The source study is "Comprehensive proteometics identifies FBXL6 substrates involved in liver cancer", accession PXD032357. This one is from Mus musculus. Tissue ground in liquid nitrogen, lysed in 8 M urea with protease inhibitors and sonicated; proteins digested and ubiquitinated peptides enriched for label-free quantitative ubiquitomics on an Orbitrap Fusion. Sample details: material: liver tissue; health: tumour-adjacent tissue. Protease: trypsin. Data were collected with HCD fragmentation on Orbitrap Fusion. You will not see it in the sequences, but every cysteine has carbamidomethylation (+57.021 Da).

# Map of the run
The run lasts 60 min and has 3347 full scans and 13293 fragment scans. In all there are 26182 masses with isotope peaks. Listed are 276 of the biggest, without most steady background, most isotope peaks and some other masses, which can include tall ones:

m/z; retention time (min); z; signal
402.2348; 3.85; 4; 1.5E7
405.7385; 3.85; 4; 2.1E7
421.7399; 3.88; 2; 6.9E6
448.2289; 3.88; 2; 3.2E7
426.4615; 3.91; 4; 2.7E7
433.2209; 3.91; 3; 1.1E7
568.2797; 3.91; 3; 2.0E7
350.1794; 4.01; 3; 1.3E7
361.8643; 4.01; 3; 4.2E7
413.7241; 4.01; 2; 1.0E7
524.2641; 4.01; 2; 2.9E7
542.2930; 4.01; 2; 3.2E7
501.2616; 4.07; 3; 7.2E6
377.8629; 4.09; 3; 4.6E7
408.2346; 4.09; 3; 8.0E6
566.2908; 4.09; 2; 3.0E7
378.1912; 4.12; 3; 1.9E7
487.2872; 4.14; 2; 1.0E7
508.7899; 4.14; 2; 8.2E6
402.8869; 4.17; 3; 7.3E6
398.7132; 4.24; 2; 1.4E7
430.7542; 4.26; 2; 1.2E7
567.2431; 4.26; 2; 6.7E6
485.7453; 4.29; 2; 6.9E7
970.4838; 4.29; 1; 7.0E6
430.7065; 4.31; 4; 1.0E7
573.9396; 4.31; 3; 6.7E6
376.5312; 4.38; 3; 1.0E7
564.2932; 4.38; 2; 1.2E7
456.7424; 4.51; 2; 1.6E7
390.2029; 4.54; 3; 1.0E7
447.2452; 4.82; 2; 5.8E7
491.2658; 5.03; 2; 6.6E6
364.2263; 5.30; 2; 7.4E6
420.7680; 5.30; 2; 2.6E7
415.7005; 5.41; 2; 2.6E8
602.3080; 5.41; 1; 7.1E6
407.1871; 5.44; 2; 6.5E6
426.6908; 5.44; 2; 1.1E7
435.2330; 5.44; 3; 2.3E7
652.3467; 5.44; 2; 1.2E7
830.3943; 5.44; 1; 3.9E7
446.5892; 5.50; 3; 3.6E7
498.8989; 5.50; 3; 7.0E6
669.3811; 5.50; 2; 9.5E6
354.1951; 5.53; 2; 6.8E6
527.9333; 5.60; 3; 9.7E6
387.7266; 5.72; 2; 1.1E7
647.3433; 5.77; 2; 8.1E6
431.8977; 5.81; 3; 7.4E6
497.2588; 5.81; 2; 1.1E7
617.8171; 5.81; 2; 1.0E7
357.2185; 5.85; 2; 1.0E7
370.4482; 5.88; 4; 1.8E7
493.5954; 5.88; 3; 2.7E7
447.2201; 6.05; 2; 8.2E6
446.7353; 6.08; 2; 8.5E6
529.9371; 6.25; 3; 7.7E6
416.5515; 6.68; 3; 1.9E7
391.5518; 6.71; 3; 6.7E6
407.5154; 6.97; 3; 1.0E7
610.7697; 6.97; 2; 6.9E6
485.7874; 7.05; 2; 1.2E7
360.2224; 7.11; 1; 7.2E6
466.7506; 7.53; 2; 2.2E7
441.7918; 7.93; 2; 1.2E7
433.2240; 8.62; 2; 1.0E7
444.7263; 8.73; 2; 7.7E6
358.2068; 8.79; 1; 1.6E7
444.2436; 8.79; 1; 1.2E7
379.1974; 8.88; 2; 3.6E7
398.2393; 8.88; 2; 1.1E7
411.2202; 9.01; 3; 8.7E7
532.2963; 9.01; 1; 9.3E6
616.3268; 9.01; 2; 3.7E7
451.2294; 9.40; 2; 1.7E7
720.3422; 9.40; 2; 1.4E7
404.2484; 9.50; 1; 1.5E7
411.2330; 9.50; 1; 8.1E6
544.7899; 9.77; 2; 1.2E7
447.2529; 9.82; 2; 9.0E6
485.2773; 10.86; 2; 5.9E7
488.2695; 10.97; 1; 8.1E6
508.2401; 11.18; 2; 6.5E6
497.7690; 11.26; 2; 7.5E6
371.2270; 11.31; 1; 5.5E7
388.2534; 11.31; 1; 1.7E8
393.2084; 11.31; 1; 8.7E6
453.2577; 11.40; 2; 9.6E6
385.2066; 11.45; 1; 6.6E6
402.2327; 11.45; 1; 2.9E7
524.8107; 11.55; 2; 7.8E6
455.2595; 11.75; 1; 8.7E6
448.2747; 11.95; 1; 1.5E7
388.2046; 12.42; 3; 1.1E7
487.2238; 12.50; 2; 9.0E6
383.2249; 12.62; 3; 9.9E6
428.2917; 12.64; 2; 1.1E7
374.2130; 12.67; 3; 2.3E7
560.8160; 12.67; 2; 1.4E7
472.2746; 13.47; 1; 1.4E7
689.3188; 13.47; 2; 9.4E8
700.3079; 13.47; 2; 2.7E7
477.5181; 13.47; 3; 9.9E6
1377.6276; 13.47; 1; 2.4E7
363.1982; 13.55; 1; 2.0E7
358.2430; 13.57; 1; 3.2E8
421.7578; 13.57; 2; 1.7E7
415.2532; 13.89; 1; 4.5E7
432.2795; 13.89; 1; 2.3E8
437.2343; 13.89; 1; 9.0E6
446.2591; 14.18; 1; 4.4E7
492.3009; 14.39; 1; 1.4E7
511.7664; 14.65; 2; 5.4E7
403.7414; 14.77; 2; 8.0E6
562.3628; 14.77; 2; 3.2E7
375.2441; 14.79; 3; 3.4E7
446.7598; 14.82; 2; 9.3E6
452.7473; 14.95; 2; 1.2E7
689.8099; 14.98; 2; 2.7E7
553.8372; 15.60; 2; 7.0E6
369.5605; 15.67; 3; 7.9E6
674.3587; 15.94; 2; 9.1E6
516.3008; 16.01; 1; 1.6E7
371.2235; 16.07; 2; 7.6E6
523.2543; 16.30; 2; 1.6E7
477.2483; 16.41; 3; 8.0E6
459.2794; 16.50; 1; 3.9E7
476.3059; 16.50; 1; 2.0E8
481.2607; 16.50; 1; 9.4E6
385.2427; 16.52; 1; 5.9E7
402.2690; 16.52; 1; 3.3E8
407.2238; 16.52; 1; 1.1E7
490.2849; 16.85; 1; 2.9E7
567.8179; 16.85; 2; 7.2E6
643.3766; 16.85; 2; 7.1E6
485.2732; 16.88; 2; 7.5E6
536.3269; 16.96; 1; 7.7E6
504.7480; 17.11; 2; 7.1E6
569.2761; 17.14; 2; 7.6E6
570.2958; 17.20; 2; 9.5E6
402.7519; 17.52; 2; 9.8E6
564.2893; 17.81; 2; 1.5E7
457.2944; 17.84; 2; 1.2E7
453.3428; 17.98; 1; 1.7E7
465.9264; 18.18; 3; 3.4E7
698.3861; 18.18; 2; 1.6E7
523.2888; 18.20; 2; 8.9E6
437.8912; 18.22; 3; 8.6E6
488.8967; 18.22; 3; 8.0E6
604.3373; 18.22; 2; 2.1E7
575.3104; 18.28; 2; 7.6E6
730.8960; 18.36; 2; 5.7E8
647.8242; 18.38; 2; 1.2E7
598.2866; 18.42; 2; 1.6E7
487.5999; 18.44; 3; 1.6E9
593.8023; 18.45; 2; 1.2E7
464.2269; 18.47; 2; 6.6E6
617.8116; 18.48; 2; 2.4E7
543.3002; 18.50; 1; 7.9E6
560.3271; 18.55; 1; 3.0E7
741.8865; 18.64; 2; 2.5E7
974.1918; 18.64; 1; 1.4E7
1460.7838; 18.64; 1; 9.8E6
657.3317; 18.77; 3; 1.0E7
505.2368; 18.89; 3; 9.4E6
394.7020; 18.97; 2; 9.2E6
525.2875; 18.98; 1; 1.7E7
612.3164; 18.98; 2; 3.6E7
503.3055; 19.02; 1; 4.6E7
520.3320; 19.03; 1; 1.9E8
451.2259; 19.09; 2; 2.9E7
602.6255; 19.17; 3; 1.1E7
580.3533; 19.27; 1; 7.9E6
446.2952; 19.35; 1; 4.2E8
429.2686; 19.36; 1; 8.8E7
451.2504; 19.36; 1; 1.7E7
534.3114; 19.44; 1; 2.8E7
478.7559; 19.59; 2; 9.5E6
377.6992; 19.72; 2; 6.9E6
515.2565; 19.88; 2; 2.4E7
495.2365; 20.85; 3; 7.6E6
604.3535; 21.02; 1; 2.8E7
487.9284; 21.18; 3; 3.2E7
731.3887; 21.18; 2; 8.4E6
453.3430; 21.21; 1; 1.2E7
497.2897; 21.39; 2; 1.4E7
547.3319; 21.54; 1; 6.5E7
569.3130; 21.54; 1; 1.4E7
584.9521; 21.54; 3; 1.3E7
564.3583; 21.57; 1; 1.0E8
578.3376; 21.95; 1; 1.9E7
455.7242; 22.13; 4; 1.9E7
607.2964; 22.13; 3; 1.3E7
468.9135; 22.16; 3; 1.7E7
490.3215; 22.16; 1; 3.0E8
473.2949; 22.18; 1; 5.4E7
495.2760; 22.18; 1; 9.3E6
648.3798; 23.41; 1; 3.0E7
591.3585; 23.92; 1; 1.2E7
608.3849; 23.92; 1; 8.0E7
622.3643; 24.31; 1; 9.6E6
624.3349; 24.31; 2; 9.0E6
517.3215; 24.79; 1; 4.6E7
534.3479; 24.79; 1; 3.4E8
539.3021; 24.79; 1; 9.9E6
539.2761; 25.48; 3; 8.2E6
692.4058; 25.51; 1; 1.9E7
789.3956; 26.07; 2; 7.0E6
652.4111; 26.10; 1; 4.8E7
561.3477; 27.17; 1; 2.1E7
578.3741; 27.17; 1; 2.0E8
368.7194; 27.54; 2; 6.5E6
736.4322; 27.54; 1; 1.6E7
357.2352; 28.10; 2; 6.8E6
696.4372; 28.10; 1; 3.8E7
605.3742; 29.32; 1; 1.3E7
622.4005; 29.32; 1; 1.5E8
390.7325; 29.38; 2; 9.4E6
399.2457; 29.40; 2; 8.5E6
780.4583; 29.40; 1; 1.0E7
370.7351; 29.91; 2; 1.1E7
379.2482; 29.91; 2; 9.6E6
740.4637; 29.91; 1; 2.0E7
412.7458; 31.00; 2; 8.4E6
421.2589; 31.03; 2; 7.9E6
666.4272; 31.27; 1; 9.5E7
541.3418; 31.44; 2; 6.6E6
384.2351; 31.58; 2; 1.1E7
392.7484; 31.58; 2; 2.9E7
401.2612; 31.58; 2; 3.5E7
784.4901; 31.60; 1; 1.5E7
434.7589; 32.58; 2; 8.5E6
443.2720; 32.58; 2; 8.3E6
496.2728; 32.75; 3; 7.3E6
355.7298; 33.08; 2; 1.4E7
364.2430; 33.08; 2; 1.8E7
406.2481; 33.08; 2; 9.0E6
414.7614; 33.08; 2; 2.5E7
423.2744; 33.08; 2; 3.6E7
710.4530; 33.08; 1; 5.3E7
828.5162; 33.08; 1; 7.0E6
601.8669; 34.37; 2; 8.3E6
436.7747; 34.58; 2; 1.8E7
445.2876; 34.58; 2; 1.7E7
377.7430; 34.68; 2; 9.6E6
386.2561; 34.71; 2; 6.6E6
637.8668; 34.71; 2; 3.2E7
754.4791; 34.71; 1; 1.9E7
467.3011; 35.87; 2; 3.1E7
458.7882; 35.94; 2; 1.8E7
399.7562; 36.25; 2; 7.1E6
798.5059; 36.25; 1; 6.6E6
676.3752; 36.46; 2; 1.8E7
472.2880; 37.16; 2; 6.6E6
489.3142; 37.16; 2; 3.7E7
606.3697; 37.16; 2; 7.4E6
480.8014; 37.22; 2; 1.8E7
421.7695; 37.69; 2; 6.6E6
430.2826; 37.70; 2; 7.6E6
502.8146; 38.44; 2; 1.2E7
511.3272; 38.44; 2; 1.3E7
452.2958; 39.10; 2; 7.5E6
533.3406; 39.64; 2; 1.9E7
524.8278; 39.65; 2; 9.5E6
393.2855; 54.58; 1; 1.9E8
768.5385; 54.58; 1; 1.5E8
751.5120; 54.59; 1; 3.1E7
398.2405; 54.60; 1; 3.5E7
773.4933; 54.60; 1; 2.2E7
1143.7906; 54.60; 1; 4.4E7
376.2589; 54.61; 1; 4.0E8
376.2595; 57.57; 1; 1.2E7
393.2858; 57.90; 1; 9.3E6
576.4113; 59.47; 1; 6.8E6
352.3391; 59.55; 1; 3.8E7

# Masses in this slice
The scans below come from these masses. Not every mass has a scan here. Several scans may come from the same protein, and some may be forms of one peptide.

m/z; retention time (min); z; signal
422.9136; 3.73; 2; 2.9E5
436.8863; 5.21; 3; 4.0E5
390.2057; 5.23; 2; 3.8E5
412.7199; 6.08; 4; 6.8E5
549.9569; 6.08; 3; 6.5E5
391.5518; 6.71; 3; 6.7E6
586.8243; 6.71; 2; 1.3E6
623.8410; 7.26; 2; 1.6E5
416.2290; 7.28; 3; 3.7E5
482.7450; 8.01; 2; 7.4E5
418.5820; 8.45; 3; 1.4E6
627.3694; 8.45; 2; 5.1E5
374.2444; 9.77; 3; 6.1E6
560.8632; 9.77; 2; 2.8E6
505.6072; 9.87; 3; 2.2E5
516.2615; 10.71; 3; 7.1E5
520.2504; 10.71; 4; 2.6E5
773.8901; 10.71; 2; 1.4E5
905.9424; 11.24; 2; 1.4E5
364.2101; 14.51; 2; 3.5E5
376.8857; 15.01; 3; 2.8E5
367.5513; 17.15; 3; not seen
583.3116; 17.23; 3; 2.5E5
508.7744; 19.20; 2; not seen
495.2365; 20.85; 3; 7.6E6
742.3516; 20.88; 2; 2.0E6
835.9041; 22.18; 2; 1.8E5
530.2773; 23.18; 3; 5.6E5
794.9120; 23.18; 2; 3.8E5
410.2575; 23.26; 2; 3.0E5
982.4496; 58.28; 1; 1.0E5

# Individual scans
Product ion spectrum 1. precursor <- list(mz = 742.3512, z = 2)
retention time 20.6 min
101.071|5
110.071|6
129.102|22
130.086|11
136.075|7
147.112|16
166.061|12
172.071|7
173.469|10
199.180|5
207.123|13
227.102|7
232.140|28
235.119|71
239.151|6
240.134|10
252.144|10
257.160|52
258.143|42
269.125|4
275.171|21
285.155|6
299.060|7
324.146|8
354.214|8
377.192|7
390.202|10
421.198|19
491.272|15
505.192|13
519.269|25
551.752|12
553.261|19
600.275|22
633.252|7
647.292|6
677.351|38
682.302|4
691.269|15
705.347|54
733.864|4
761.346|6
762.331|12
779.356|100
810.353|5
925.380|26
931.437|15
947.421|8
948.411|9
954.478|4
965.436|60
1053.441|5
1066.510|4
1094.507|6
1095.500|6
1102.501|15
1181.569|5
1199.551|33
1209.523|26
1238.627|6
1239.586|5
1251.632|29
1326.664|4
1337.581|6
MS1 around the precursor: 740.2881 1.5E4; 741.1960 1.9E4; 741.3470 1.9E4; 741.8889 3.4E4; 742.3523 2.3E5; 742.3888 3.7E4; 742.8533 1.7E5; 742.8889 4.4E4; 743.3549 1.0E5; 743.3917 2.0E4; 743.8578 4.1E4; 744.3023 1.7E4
Annotated peaks:
- 147.112: y1
- 275.171: y2
- 390.202: y3
- 553.261: y4
- 682.302: y5
- 779.356: y6
- 965.436: y7
- 1102.501: y8
- 551.752: y8 2+
- 1199.551: y9
- 600.275: y9 2+
- 172.071: b3
- 285.155: b4
- 519.269: b6
- 705.347: b7
- 931.437: b9
- 1094.507: b10
- 1209.523: b11
- 1337.581: b12
- 129.102: y1-H2O
- 130.086: y1-NH3
- 257.160: y2-H2O
- 258.143: y2-NH3
- 761.346: y6-H2O
- 762.331: y6-NH3
- 947.421: y7-H2O
- 948.411: y7-NH3
- 491.272: a6
- 677.351: a7
- 1066.510: a10
- 207.123: int PH-CO
- 227.102: int PE
- 235.119: int PH
- 324.146: int HW
- 421.198: int PHW
- 505.192: int PEYD
- 633.252: int PEYDQ
- 647.292: int PHWPE
- 810.353: int PHWPEY
- 101.071: Imm-Q
- 110.071: Imm-H
- 136.075: Imm-Y
Candidate: GGGLPHWPEYDQK [high, 99%]

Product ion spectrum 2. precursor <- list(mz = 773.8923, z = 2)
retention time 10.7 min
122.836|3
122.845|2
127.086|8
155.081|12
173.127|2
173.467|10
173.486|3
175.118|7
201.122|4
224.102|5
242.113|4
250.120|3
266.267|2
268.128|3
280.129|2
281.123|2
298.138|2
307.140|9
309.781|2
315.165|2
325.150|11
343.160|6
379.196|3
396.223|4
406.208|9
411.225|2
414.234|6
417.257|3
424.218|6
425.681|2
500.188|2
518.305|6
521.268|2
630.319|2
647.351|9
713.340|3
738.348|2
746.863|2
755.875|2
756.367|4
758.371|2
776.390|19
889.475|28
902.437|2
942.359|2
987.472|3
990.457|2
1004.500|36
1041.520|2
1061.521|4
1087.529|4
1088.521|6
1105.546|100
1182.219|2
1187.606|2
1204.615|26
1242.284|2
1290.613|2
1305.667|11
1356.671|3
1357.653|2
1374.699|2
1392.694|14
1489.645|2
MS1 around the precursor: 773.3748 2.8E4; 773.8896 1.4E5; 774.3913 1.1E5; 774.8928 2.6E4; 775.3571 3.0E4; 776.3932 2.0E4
Annotated peaks:
- 175.118: y1
- 417.257: y2
- 518.305: y3
- 647.351: y4
- 776.390: y5
- 889.475: y6
- 1004.500: y7
- 1105.546: y8
- 1204.615: y9
- 1305.667: y10
- 1392.694: y11
- 155.081: b2
- 242.113: b3
- 343.160: b4
- 630.319: y4-NH3
- 758.371: y5-H2O
- 987.472: y7-NH3
- 1087.529: y8-H2O
- 1088.521: y8-NH3
- 1374.699: y11-H2O
- 224.102: b3-H2O
- 325.150: b4-H2O
- 424.218: b5-H2O
- 127.086: a2
- 315.165: a4
- 173.127: int TV-CO
- 201.122: int TV
Candidate: GPSTVTDLEETK[+114.0429]R [high, 99%]

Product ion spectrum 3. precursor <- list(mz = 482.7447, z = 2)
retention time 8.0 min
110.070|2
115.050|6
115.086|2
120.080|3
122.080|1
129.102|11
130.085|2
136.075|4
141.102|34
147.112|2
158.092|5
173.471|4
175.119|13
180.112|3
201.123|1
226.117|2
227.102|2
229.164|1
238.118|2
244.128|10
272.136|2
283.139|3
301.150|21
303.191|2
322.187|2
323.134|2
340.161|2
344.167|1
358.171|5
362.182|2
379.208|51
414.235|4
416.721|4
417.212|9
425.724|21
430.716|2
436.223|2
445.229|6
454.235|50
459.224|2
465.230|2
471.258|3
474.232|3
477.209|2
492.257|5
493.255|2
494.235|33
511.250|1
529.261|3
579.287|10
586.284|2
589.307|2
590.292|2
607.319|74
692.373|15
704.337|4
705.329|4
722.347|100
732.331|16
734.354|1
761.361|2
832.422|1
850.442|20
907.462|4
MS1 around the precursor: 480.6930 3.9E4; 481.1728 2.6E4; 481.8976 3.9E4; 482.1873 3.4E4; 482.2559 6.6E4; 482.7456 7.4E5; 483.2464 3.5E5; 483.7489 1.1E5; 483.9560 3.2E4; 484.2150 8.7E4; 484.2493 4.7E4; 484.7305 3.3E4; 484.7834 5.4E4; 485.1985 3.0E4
Annotated peaks:
- 175.119: y1
- 322.187: y2
- 379.208: y3
- 494.235: y4
- 607.319: y5
- 722.347: y6
- 358.171: b2
- 471.258: b3
- 586.284: b4
- 158.092: y1-NH3
- 362.182: y3-NH3
- 477.209: y4-NH3
- 589.307: y5-H2O
- 590.292: y5-NH3
- 704.337: y6-H2O
- 340.161: b2-H2O
- 474.232: p-NH3 2+
- 120.080: Imm-F
Candidate: K[+114.0429]DLDGFR [high, 99%]

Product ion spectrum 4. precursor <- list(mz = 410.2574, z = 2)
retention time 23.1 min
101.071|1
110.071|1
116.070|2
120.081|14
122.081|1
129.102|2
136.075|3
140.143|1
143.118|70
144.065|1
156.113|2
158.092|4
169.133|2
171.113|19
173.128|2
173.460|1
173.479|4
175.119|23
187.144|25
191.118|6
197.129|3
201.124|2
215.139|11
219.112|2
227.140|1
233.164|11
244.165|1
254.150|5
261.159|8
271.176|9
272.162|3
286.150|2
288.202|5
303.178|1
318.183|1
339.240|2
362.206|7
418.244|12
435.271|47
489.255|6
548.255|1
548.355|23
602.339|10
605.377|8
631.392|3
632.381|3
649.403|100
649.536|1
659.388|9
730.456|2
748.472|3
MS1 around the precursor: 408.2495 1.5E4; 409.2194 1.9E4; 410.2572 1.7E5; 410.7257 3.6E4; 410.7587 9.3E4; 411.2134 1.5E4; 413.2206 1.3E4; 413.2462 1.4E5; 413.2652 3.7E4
Annotated peaks:
- 175.119: y1
- 288.202: y2
- 435.271: y3
- 548.355: y4
- 649.403: y5
- 748.472: y6
- 171.113: b2
- 272.162: b3
- 158.092: y1-NH3
- 271.176: y2-NH3
- 418.244: y3-NH3
- 631.392: y5-H2O
- 632.381: y5-NH3
- 730.456: y6-H2O
- 254.150: b3-H2O
- 143.118: a2
- 244.165: a3
- 173.128: int VT-CO
- 187.144: int TI-CO
- 197.129: int TI-H2O
- 201.124: int VT
- 215.139: int TI
- 233.164: int IF-CO
- 261.159: int IF
- 362.206: int TIF
- 120.081: Imm-F
Candidate: AVTIFIR [high, 99%]

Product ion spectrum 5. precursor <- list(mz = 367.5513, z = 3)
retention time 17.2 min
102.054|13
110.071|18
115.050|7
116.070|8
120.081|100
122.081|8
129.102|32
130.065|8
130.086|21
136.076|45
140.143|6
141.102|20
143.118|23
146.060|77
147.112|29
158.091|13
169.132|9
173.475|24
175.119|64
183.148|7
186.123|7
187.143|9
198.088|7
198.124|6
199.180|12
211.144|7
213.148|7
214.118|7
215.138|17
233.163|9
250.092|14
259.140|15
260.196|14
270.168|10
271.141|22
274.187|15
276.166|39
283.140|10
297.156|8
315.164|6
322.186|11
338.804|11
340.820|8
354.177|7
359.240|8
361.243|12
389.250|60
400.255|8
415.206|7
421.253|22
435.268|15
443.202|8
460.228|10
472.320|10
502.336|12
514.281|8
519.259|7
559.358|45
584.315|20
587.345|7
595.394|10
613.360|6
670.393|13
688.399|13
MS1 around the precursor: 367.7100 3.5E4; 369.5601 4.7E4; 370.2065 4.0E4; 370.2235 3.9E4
Annotated peaks:
- 175.119: y1
- 276.166: y2
- 389.250: y3
- 502.336: y4
- 559.358: y5
- 688.399: y6
- 158.091: y1-NH3
- 259.140: y2-NH3
- 186.123: y3-H2O 2+
- 670.393: y6-H2O
- 283.140: b2-NH3
- 198.124: b3-H2O 2+
- 102.054: Imm-E
Candidate: GK[+114.0429]LEGLLTR [high, 99%]

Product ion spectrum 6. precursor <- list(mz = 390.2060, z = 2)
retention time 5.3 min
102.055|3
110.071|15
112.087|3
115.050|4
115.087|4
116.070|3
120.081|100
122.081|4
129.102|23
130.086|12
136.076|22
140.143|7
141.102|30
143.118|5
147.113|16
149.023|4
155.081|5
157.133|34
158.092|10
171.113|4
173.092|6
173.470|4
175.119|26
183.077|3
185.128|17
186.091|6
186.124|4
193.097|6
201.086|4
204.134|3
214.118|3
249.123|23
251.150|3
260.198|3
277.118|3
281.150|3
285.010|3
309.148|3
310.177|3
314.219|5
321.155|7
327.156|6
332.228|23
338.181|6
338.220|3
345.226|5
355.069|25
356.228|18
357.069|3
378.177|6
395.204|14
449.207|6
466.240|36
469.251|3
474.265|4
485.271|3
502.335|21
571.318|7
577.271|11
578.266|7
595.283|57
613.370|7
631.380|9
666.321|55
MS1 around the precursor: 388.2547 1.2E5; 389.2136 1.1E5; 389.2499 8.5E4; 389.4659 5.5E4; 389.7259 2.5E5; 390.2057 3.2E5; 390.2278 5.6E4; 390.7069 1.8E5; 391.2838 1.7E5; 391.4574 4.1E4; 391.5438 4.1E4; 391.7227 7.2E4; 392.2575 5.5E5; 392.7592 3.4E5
Annotated peaks:
- 175.119: y1
- 338.181: y2
- 395.204: y3
- 466.240: y4
- 595.283: y5
- 666.321: y6
- 185.128: b2
- 158.092: y1-NH3
- 321.155: y2-NH3
- 378.177: y3-NH3
- 577.271: y5-H2O
- 157.133: a2
- 173.092: int AE-CO
- 183.077: int AE-H2O
- 201.086: int AE
- 102.055: Imm-E
- 112.087: Imm-R-NH3
- 136.076: Imm-Y
Candidate: LAEAGYR [high, 99%]

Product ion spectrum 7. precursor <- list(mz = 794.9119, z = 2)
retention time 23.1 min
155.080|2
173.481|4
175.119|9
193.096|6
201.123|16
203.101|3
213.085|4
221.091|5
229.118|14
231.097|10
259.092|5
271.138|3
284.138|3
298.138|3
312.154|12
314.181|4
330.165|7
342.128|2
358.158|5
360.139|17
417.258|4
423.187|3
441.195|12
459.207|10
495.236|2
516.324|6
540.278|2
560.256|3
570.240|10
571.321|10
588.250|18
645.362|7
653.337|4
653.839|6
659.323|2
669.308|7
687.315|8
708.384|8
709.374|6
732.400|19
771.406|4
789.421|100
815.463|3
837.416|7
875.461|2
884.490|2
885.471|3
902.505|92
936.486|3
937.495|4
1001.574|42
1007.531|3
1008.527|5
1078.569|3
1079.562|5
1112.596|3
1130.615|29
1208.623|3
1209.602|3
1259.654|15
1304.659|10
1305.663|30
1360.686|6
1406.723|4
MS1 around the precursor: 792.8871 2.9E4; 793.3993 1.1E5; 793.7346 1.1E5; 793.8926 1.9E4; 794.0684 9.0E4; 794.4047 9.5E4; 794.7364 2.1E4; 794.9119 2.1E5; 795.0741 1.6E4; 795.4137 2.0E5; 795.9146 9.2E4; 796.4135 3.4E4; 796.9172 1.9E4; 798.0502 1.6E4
Annotated peaks:
- 175.119: y1
- 417.258: y2
- 516.324: y3
- 645.362: y4
- 732.400: y5
- 789.421: y6
- 902.505: y7
- 1001.574: y8
- 1130.615: y9
- 1259.654: y10
- 229.118: b2
- 330.165: b3
- 459.207: b4
- 588.250: b5
- 687.315: b6
- 771.406: y6-H2O
- 884.490: y7-H2O
- 885.471: y7-NH3
- 1112.596: y9-H2O
- 312.154: b3-H2O
- 441.195: b4-H2O
- 570.240: b5-H2O
- 669.308: b6-H2O
- 201.123: a2
- 560.256: a5
- 659.323: a6
- 203.101: int TE-CO
- 213.085: int TE-H2O
- 231.097: int TE
- 259.092: int EE
- 342.128: int TEE-H2O
- 358.158: int EEV
- 360.139: int TEE
Candidate: DLTEEVIGSEVK[+114.0429]R [high, 99%]

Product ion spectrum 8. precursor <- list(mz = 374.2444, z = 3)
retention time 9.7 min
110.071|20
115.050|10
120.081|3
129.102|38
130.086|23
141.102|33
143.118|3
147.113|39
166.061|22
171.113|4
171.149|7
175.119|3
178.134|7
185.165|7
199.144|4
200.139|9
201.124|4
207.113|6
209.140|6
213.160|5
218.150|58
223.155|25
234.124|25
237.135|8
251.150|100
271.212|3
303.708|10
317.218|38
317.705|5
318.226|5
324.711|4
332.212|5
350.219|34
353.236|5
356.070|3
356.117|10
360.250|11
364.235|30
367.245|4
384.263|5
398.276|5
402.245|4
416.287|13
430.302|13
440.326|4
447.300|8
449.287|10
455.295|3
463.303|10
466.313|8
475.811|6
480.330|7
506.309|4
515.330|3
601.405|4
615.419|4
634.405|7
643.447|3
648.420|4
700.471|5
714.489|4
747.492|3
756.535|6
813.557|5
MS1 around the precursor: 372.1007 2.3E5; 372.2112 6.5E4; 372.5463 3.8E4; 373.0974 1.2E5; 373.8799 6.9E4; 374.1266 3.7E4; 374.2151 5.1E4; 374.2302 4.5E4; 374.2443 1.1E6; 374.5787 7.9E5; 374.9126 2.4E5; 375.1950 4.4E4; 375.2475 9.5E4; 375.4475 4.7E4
Annotated peaks:
- 147.113: y1
- 218.150: y2
- 317.218: y3
- 430.302: y4
- 251.150: b2
- 350.219: b3
- 449.287: b4
- 129.102: y1-H2O
- 130.086: y1-NH3
- 200.139: y2-H2O
- 201.124: y2-NH3
- 332.212: b3-H2O
- 223.155: a2
- 143.118: int VA-CO
- 171.113: int VA
- 171.149: int VV-CO
- 185.165: int IV-CO
- 199.144: int VV
- 209.140: int HV-CO
- 213.160: int IV
- 237.135: int HV
- 455.295: int VK[+114.0429]I
- 110.071: Imm-H
Candidate: LHVVK[+114.0429]IVAK [high, 99%]

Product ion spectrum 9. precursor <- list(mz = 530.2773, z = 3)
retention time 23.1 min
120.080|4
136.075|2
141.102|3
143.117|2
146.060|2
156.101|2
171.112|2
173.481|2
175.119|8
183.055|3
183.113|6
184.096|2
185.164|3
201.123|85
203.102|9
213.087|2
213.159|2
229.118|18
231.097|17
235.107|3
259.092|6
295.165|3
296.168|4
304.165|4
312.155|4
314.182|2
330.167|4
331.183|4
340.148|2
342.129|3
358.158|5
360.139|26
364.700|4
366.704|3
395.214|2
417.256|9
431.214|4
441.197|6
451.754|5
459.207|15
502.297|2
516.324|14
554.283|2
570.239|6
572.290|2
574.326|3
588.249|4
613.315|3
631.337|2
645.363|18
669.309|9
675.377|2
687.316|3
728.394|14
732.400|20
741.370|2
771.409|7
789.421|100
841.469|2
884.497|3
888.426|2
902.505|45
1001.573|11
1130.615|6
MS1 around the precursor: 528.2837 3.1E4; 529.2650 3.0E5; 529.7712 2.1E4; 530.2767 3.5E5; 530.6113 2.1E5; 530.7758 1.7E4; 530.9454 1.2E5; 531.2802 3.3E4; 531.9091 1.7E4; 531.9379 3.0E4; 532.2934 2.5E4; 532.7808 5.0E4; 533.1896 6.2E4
The same neutral mass as scan 7, at another charge and at about the same time. Recurring here: scan 7's y2, y3, y4, y5, y6, y7, y8 and y9.
Annotated peaks:
- 175.119: y1
- 417.256: y2
- 516.324: y3
- 645.363: y4
- 732.400: y5
- 366.704: y5 2+
- 789.421: y6
- 395.214: y6 2+
- 902.505: y7
- 451.754: y7 2+
- 1001.573: y8
- 1130.615: y9
- 229.118: b2
- 330.167: b3
- 459.207: b4
- 588.249: b5
- 687.316: b6
- 314.182: y4-H2O 2+
- 771.409: y6-H2O
- 884.497: y7-H2O
- 728.394: y12-H2O 2+
- 312.155: b3-H2O
- 441.197: b4-H2O
- 570.239: b5-H2O
- 669.309: b6-H2O
- 201.123: a2
- 431.214: a4
- 143.117: int IG-CO
- 171.112: int IG
- 185.164: int VI-CO
- 203.102: int TE-CO
- 213.087: int TE-H2O
- 213.159: int VI
- 231.097: int TE
- 259.092: int EE
- 340.148: int EEV-H2O
- 342.129: int TEE-H2O
- 358.158: int EEV
- 360.139: int TEE
Candidate: DLTEEVIGSEVK[+114.0429]R [high, 99%]

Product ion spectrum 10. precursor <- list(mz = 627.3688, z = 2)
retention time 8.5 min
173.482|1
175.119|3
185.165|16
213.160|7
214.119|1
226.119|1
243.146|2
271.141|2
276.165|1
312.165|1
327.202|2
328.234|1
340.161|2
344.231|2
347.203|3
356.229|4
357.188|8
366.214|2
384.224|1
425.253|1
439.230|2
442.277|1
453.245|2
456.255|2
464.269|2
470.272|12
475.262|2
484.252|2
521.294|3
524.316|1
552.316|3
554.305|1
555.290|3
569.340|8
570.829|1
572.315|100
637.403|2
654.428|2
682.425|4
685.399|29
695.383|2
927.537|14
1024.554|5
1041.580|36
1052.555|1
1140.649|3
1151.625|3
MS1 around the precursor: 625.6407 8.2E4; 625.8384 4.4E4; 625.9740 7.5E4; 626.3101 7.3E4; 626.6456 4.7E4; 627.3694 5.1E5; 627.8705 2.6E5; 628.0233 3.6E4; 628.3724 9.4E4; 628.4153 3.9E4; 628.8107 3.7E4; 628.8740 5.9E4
Annotated peaks:
- 175.119: y1
- 276.165: y2
- 347.203: y3
- 475.262: y4
- 572.315: y5
- 685.399: y6
- 927.537: y7
- 464.269: y7 2+
- 1041.580: y8
- 521.294: y8 2+
- 1140.649: y9
- 570.829: y9 2+
- 213.160: b2
- 327.202: b3
- 569.340: b4
- 682.425: b5
- 554.305: y5-H2O
- 555.290: y5-NH3
- 1024.554: y8-NH3
- 552.316: b4-NH3
- 185.165: a2
- 654.428: a5
- 214.119: int VN
- 226.119: int PQ
- 328.234: int K[+114.0429]I-CO
- 356.229: int K[+114.0429]I
- 357.188: int NK[+114.0429]
- 456.255: int VNK[+114.0429]
- 470.272: int NK[+114.0429]I
Candidate: IVNK[+114.0429]IPQATR [high, 99%]

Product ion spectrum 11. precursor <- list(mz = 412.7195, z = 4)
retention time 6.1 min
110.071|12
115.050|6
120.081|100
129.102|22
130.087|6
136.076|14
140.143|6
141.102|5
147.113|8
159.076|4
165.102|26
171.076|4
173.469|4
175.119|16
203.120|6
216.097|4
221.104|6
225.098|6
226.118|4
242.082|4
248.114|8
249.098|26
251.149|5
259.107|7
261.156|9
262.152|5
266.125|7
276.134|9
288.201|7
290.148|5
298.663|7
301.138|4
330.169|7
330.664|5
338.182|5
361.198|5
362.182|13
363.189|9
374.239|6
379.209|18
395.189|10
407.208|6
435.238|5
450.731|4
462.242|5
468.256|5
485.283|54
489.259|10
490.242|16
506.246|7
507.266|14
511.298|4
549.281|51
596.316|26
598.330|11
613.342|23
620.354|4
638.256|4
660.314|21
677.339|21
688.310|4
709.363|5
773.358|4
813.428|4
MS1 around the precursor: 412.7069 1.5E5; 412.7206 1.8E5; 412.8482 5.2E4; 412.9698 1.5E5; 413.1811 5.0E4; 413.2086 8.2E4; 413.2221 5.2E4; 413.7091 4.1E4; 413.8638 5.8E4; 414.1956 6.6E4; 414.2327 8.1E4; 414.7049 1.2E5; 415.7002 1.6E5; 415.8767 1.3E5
Annotated peaks:
- 147.113: y1
- 261.156: y2
- 374.239: y3
- 511.298: y4
- 598.330: y5
- 813.428: y7
- 450.731: y8 2+
- 266.125: b2
- 379.209: b3
- 507.266: b4
- 620.354: b5
- 129.102: y1-H2O
- 130.087: y1-NH3
- 709.363: y6-NH3
- 506.246: y9-NH3 2+
- 248.114: b2-H2O
- 249.098: b2-NH3
- 361.198: b3-H2O
- 362.182: b3-NH3
- 489.259: b4-H2O
- 490.242: b4-NH3
- 338.182: int SHL
- 110.071: Imm-H
Candidate: QHLQIQSSQSHLNK [high, 99%]

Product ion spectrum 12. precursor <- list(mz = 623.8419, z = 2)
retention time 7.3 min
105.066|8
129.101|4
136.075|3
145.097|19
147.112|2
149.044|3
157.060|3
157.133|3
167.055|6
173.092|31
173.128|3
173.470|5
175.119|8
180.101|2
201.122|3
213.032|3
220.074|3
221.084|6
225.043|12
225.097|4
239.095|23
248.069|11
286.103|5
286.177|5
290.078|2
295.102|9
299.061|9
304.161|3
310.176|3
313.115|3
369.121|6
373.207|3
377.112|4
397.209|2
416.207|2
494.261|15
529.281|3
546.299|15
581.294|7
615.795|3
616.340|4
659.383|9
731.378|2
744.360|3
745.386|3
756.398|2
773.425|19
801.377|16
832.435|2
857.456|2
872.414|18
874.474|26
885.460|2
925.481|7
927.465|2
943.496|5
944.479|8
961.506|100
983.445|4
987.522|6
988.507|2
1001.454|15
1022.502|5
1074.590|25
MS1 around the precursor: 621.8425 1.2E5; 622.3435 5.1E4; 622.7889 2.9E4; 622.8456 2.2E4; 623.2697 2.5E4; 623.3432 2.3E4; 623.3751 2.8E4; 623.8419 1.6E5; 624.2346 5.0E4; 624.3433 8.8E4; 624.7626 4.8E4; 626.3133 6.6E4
Annotated peaks:
- 175.119: y1
- 304.161: y2
- 546.299: y3
- 659.383: y4
- 773.425: y5
- 874.474: y6
- 961.506: y7
- 1074.590: y8
- 173.092: b2
- 286.177: b3
- 373.207: b4
- 756.398: y5-NH3
- 943.496: y7-H2O
- 944.479: y7-NH3
- 145.097: a2
- 173.128: int IS-CO
- 201.122: int IS
Candidate: TAISTNIK[+114.0429]ER [high, 99%]

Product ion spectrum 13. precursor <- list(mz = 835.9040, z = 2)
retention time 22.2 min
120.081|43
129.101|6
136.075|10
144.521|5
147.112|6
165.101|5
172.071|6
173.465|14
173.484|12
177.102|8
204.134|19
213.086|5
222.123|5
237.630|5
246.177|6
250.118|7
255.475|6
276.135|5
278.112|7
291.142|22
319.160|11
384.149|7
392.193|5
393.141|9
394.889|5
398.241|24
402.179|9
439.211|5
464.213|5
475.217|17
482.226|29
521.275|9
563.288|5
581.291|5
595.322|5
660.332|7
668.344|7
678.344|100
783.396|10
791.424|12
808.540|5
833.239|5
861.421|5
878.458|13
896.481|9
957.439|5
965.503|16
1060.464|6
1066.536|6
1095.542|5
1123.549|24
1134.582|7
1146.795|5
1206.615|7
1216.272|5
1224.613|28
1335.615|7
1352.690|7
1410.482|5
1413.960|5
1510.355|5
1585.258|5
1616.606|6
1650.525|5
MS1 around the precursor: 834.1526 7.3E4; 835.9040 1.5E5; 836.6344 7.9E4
Annotated peaks:
- 147.112: y1
- 204.134: y2
- 319.160: y3
- 482.226: y4
- 581.291: y5
- 678.344: y6
- 791.424: y7
- 878.458: y8
- 965.503: y9
- 1066.536: y10
- 1123.549: y11
- 1224.613: y12
- 172.071: b3
- 129.101: y1-H2O
- 464.213: y4-H2O
- 563.288: y5-H2O
- 660.332: y6-H2O
- 861.421: y8-NH3
- 1206.615: y12-H2O
- 1335.615: b14-NH3
- 276.135: int FQ
- 475.217: int PVYD
- 120.081: Imm-F
- 136.075: Imm-Y
Candidate: GGGFQTGTSSLPVYDGK [high, 99%]

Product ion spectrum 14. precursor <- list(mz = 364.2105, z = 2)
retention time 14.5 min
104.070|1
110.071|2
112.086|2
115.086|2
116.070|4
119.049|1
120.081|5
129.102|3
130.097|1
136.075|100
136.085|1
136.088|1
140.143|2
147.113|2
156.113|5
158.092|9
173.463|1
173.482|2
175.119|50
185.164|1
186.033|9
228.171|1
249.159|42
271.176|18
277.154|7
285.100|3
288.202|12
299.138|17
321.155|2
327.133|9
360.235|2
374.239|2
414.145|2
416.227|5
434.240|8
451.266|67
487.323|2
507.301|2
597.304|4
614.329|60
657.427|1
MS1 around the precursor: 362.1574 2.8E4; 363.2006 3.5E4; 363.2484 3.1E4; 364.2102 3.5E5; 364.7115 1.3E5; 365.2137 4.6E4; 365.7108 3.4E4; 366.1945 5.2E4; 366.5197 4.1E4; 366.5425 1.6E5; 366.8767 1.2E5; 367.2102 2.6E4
Annotated peaks: none
Candidate: none found

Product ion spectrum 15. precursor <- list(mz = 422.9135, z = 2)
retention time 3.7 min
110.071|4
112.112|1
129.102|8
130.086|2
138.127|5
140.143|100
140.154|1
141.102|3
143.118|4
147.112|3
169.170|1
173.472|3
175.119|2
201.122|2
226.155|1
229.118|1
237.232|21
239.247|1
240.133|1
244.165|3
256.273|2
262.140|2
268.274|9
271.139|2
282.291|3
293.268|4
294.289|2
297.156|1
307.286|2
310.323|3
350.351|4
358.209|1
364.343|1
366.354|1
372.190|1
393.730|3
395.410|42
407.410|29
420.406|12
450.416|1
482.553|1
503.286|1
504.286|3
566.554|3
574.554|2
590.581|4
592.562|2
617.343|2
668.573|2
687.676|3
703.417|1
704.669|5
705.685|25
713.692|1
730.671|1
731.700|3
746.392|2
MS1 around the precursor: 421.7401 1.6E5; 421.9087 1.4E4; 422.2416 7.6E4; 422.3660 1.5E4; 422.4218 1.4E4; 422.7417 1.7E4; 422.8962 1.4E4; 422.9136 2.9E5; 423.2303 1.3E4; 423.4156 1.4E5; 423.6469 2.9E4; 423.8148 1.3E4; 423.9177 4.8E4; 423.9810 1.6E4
Annotated peaks: none
Candidate: no reliable match

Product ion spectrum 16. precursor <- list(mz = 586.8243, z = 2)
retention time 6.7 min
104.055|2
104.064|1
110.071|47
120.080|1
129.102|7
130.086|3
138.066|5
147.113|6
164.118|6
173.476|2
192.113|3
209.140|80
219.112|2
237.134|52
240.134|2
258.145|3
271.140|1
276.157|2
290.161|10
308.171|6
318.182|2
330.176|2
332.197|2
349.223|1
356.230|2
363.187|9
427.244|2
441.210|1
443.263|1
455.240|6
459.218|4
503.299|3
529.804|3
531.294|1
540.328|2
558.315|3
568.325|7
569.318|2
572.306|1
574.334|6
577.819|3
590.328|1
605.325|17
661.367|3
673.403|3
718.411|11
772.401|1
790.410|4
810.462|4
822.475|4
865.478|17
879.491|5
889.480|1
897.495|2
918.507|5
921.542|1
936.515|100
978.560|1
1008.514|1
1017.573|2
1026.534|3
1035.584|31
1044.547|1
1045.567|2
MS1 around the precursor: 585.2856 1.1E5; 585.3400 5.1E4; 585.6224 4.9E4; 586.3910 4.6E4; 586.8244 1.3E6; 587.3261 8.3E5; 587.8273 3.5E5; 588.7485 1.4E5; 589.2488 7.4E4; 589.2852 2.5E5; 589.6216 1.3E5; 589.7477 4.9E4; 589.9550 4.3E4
Annotated peaks:
- 147.113: y1
- 276.157: y2
- 363.187: y3
- 605.325: y4
- 718.411: y5
- 865.478: y6
- 936.515: y7
- 1035.584: y8
- 237.134: b2
- 308.171: b3
- 455.240: b4
- 568.325: b5
- 810.462: b6
- 897.495: b7
- 1026.534: b8
- 129.102: y1-H2O
- 130.086: y1-NH3
- 258.145: y2-H2O
- 918.507: y7-H2O
- 1017.573: y8-H2O
- 290.161: b3-H2O
- 879.491: b7-H2O
- 209.140: a2
- 427.244: a4
- 540.328: a5
- 577.819: p-H2O 2+
- 219.112: int AF
- 318.182: int VAF
- 330.176: int K[+114.0429]S
- 332.197: int AFL
- 356.230: int LK[+114.0429]
- 441.210: int K[+114.0429]SE-H2O
- 443.263: int LK[+114.0429]S
- 459.218: int K[+114.0429]SE
- 503.299: int FLK[+114.0429]
- 572.306: int LK[+114.0429]SE
- 574.334: int AFLK[+114.0429]
- 590.328: int FLK[+114.0429]S
- 110.071: Imm-H
- 120.080: Imm-F
Candidate: HVAFLK[+114.0429]SEK [high, 99%]

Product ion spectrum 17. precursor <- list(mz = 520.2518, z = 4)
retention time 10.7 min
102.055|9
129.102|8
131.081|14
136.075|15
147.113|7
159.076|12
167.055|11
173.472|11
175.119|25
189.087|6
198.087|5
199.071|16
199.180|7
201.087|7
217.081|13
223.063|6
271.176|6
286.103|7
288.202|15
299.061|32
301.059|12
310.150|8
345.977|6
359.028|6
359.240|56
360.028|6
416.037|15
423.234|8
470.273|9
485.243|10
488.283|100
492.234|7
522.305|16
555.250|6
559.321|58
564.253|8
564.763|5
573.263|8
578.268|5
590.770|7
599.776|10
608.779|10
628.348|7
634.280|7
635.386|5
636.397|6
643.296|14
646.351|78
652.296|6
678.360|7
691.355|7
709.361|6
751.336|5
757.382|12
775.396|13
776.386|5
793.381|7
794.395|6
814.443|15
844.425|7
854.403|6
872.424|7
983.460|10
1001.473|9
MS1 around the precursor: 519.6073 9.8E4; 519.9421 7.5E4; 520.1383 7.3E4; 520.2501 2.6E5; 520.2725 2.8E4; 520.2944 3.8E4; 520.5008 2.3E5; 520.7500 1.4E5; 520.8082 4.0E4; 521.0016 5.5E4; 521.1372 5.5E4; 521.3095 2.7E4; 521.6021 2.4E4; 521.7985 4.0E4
Annotated peaks:
- 175.119: y1
- 288.202: y2
- 359.240: y3
- 488.283: y4
- 559.321: y5
- 646.351: y6
- 775.396: y7
- 217.081: b2
- 709.361: b5
- 872.424: b6
- 1001.473: b7
- 573.263: b9 2+
- 608.779: b10 2+
- 652.296: b11 2+
- 271.176: y2-NH3
- 470.273: y4-H2O
- 757.382: y7-H2O
- 199.071: b2-H2O
- 578.268: b4-H2O
- 691.355: b5-H2O
- 983.460: b7-H2O
- 492.234: b7-H2O 2+
- 564.253: b9-H2O 2+
- 599.776: b10-H2O 2+
- 643.296: b11-H2O 2+
- 751.336: b13-H2O 2+
- 102.055: a1
- 189.087: a2
- 844.425: a6
- 131.081: int SA-CO
- 159.076: int SA
- 201.087: int AE
- 136.075: Imm-Y
Candidate: ESK[+114.0429]HLYEGSASESAEALR [high, 99%]

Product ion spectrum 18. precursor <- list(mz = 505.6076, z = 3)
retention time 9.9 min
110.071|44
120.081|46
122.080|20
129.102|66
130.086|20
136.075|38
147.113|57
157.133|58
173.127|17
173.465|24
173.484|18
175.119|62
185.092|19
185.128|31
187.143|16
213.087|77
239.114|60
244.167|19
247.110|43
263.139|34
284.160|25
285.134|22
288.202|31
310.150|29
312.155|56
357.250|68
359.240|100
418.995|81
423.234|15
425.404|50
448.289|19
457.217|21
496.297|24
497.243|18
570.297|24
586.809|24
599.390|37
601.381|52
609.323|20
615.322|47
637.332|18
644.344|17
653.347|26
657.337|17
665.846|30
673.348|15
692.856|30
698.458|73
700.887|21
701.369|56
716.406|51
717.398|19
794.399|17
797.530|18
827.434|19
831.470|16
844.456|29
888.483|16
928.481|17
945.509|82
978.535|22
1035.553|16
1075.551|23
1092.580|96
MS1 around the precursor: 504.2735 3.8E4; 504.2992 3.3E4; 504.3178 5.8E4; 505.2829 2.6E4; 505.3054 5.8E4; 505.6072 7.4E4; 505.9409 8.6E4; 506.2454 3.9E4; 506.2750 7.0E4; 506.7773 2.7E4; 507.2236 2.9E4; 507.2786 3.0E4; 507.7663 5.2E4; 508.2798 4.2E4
Annotated peaks:
- 175.119: y1
- 288.202: y2
- 359.240: y3
- 601.381: y4
- 716.406: y5
- 844.456: y6
- 945.509: y7
- 1092.580: y8
- 615.322: y9 2+
- 665.846: y10 2+
- 701.369: y11 2+
- 185.128: b2
- 423.234: b4
- 570.297: b5
- 827.434: y6-NH3
- 928.481: y7-NH3
- 1075.551: y8-NH3
- 657.337: y10-NH3 2+
- 692.856: y11-NH3 2+
- 653.347: b6-H2O
- 157.133: a2
- 239.114: int TH
- 285.134: int HF
- 310.150: int ATH
- 457.217: int ATHF
- 110.071: Imm-H
- 120.081: Imm-F
Candidate: LATHFTQDK[+114.0429]ALR [high, 99%]

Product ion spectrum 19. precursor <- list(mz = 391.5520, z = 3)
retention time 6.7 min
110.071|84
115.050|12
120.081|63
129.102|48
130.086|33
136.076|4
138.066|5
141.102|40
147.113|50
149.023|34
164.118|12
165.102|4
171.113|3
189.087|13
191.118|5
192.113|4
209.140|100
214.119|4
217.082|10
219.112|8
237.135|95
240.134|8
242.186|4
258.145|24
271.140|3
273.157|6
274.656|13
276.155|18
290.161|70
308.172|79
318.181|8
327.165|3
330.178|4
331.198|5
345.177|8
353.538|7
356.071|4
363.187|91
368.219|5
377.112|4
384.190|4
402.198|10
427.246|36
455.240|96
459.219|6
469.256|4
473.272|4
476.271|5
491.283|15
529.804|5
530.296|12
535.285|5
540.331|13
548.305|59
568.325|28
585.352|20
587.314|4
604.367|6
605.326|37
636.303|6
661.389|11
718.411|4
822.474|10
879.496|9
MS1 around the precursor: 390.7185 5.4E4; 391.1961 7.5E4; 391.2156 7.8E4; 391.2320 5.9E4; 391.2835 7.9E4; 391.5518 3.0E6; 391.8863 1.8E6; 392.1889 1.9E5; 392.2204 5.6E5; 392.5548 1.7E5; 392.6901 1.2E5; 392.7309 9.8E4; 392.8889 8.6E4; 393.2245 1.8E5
Same neutral mass as scan 16, in a different charge state and at about the same time. The peaks in common include that scan's b3, b4, b5, y1, y2, y3, y4 and y5.
Annotated peaks:
- 147.113: y1
- 276.155: y2
- 363.187: y3
- 605.326: y4
- 718.411: y5
- 237.135: b2
- 308.172: b3
- 455.240: b4
- 568.325: b5
- 129.102: y1-H2O
- 130.086: y1-NH3
- 258.145: y2-H2O
- 345.177: y3-H2O
- 587.314: y4-H2O
- 290.161: b3-H2O
- 209.140: a2
- 427.246: a4
- 540.331: a5
- 171.113: int VA
- 189.087: int SE-CO
- 191.118: int AF-CO
- 217.082: int SE
- 219.112: int AF
- 318.181: int VAF
- 330.178: int K[+114.0429]S
- 459.219: int K[+114.0429]SE
- 110.071: Imm-H
- 120.081: Imm-F
Candidate: HVAFLK[+114.0429]SEK [high, 99%]

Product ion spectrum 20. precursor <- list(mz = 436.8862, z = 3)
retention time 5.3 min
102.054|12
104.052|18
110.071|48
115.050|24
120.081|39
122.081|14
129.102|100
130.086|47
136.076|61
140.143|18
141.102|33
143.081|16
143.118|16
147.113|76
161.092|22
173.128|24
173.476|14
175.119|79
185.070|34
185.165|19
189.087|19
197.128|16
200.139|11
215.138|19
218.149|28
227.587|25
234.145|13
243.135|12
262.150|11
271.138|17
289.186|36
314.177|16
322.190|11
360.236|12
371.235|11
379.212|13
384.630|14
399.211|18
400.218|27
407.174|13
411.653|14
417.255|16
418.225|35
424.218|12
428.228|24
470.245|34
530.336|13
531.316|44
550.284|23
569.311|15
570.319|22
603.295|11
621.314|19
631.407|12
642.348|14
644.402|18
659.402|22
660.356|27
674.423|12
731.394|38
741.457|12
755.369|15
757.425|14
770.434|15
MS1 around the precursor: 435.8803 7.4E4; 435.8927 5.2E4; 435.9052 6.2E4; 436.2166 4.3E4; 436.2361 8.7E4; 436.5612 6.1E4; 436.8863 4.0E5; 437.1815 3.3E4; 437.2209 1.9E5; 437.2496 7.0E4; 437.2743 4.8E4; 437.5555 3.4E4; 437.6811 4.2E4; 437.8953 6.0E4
Annotated peaks:
- 147.113: y1
- 218.149: y2
- 289.186: y3
- 418.225: y4
- 531.316: y5
- 660.356: y6
- 731.394: y7
- 189.087: b2
- 129.102: y1-H2O
- 130.086: y1-NH3
- 200.139: y2-H2O
- 400.218: y4-H2O
- 642.348: y6-H2O
- 161.092: a2
- 102.054: Imm-E
- 104.052: Imm-M
Candidate: TSM[+15.9949]K[+114.0429]AELEAAK [high, 99%]

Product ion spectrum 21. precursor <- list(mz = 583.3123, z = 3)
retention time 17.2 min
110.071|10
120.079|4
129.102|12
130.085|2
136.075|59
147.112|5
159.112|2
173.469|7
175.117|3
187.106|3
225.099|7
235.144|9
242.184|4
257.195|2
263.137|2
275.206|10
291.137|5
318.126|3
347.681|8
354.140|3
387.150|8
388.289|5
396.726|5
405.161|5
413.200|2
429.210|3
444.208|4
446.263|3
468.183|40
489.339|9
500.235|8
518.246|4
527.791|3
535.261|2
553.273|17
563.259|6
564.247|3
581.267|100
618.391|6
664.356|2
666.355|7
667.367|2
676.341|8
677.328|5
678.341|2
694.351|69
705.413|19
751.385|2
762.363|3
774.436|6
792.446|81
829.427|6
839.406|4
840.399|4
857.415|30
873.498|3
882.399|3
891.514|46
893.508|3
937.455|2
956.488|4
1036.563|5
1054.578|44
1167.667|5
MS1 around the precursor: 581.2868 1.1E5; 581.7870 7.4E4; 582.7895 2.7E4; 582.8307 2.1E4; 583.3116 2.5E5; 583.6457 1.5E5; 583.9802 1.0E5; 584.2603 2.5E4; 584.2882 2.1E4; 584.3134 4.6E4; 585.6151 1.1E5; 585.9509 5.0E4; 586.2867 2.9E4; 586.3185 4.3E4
Annotated peaks:
- 147.112: y1
- 275.206: y2
- 388.289: y3
- 489.339: y4
- 705.413: y6
- 792.446: y7
- 396.726: y7 2+
- 891.514: y8
- 446.263: y8 2+
- 1054.578: y9
- 527.791: y9 2+
- 1167.667: y10
- 225.099: b2
- 354.140: b3
- 468.183: b4
- 581.267: b5
- 291.137: b5 2+
- 694.351: b6
- 347.681: b6 2+
- 857.415: b7
- 429.210: b7 2+
- 956.488: b8
- 129.102: y1-H2O
- 130.085: y1-NH3
- 257.195: y2-H2O
- 774.436: y7-H2O
- 873.498: y8-H2O
- 1036.563: y9-H2O
- 563.259: b5-H2O
- 676.341: b6-H2O
- 677.328: b6-NH3
- 839.406: b7-H2O
- 553.273: a5
- 666.355: a6
- 159.112: int VS-CO
- 187.106: int VS
- 235.144: int YV-CO
- 242.184: int IK
- 263.137: int YV
- 405.161: int SSET
- 444.208: int SENI
- 110.071: Imm-H
- 136.075: Imm-Y
Candidate: HSENILYVSSETIKK [high, 99%]

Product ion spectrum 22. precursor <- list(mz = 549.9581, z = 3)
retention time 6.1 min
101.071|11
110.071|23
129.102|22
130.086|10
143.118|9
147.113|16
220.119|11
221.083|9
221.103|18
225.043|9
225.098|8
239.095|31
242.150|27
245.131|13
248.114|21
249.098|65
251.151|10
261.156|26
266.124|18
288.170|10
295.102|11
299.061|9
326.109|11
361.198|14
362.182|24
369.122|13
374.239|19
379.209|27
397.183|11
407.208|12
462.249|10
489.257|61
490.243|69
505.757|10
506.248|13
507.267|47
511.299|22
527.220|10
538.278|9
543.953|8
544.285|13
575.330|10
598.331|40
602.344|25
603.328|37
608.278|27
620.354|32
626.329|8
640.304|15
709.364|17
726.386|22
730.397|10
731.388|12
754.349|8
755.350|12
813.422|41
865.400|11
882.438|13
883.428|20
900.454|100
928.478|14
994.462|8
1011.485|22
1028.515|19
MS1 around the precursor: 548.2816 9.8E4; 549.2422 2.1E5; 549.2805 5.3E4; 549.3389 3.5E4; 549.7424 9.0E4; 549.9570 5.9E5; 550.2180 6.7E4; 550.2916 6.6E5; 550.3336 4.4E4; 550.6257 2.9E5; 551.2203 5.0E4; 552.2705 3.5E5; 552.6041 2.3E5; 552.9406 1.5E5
The same neutral mass as scan 11, at another charge and at about the same time. Shared peaks include scan 11's b4, b5, y1, y2, y3, y4, y5 and y7.
Annotated peaks:
- 147.113: y1
- 261.156: y2
- 374.239: y3
- 511.299: y4
- 598.331: y5
- 726.386: y6
- 813.422: y7
- 900.454: y8
- 1028.515: y9
- 266.124: b2
- 379.209: b3
- 507.267: b4
- 620.354: b5
- 129.102: y1-H2O
- 130.086: y1-NH3
- 709.364: y6-NH3
- 882.438: y8-H2O
- 883.428: y8-NH3
- 1011.485: y9-NH3
- 505.757: y9-H2O 2+
- 506.248: y9-NH3 2+
- 626.329: y11-H2O 2+
- 248.114: b2-H2O
- 249.098: b2-NH3
- 361.198: b3-H2O
- 362.182: b3-NH3
- 489.257: b4-H2O
- 490.243: b4-NH3
- 245.131: b4-H2O 2+
- 602.344: b5-H2O
- 603.328: b5-NH3
- 730.397: b6-H2O
- 731.388: b6-NH3
- 101.071: a1
- 543.953: p-H2O 3+
- 544.285: p-NH3 3+
- 225.098: int SH
- 242.150: int LQ
- 251.151: int HL
- 110.071: Imm-H
Candidate: QHLQIQSSQSHLNK [high, 99%]

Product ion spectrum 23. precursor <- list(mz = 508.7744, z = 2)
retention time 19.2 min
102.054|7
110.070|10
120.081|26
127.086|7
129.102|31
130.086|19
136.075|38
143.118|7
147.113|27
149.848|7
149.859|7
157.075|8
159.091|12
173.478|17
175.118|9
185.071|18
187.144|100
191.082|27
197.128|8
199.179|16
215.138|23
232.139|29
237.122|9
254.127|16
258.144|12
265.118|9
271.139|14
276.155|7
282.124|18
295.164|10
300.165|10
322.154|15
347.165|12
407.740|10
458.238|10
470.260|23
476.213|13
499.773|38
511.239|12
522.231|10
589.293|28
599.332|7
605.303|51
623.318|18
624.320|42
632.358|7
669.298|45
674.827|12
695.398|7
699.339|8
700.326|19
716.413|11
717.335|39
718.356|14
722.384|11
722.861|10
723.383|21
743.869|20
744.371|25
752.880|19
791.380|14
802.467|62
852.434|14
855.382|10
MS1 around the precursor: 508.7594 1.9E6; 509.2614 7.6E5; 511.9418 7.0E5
Annotated peaks: none
Candidate: not identified

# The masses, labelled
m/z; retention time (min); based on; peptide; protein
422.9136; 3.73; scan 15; no label; -
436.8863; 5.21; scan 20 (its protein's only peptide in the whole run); TSM[+15.9949]K[+114.0429]AELEAAK; Slc22a27 (rests on one peptide)
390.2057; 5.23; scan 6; LAEAGYR; Abhd14b
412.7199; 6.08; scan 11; QHLQIQSSQSHLNK; Glyat
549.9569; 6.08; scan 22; QHLQIQSSQSHLNK; Glyat
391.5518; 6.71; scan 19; HVAFLK[+114.0429]SEK; Acy3
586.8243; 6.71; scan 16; HVAFLK[+114.0429]SEK; Acy3
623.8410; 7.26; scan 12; TAISTNIK[+114.0429]ER; Oplah
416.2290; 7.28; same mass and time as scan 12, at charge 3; TAISTNIK[+114.0429]ER; Oplah
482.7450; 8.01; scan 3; K[+114.0429]DLDGFR; Ugp2
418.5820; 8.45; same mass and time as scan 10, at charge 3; IVNK[+114.0429]IPQATR; Apol9b
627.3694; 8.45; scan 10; IVNK[+114.0429]IPQATR; Apol9b
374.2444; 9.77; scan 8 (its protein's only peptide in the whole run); LHVVK[+114.0429]IVAK; Clic5 (rests on one peptide)
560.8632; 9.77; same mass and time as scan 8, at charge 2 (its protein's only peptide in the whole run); LHVVK[+114.0429]IVAK; Clic5 (rests on one peptide)
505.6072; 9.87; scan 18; LATHFTQDK[+114.0429]ALR; Pex5
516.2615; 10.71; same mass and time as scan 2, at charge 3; GPSTVTDLEETK[+114.0429]R; Ap2a2
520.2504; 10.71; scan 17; ESK[+114.0429]HLYEGSASESAEALR; Apol9b
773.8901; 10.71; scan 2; GPSTVTDLEETK[+114.0429]R; Ap2a2
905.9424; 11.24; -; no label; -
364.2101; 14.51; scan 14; no label; -
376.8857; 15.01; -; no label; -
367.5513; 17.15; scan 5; GK[+114.0429]LEGLLTR; Oplah
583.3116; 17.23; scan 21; HSENILYVSSETIKK; Glyat
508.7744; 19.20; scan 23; no label; -
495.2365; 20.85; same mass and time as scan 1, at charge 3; GGGLPHWPEYDQK; Ces1d
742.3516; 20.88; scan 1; GGGLPHWPEYDQK; Ces1d
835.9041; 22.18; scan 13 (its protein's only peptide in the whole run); GGGFQTGTSSLPVYDGK; Bche (rests on one peptide)
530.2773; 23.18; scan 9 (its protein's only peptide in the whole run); DLTEEVIGSEVK[+114.0429]R; Neu3 (rests on one peptide)
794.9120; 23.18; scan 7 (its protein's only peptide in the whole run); DLTEEVIGSEVK[+114.0429]R; Neu3 (rests on one peptide)
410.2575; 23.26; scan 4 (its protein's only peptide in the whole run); AVTIFIR; Cct5 (rests on one peptide)
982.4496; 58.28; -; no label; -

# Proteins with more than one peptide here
- Scans 5 and 12: 2 peptides of 5-oxoprolinase (Oplah, Q8K010). These scans cover residues 174-182 and 759-768 of its 1288 residues.
- Scans 10 and 17: 2 peptides of Apolipoprotein L 9b (Apol9b, Q8C7I4). These scans cover residues 181-190 and 273-290 of its 310 residues.
- Scans 11, 21 and 22: 2 peptides of Glycine N-acyltransferase (Glyat, Q91XE0). These scans cover residues 100-113 and 128-142 of its 296 residues.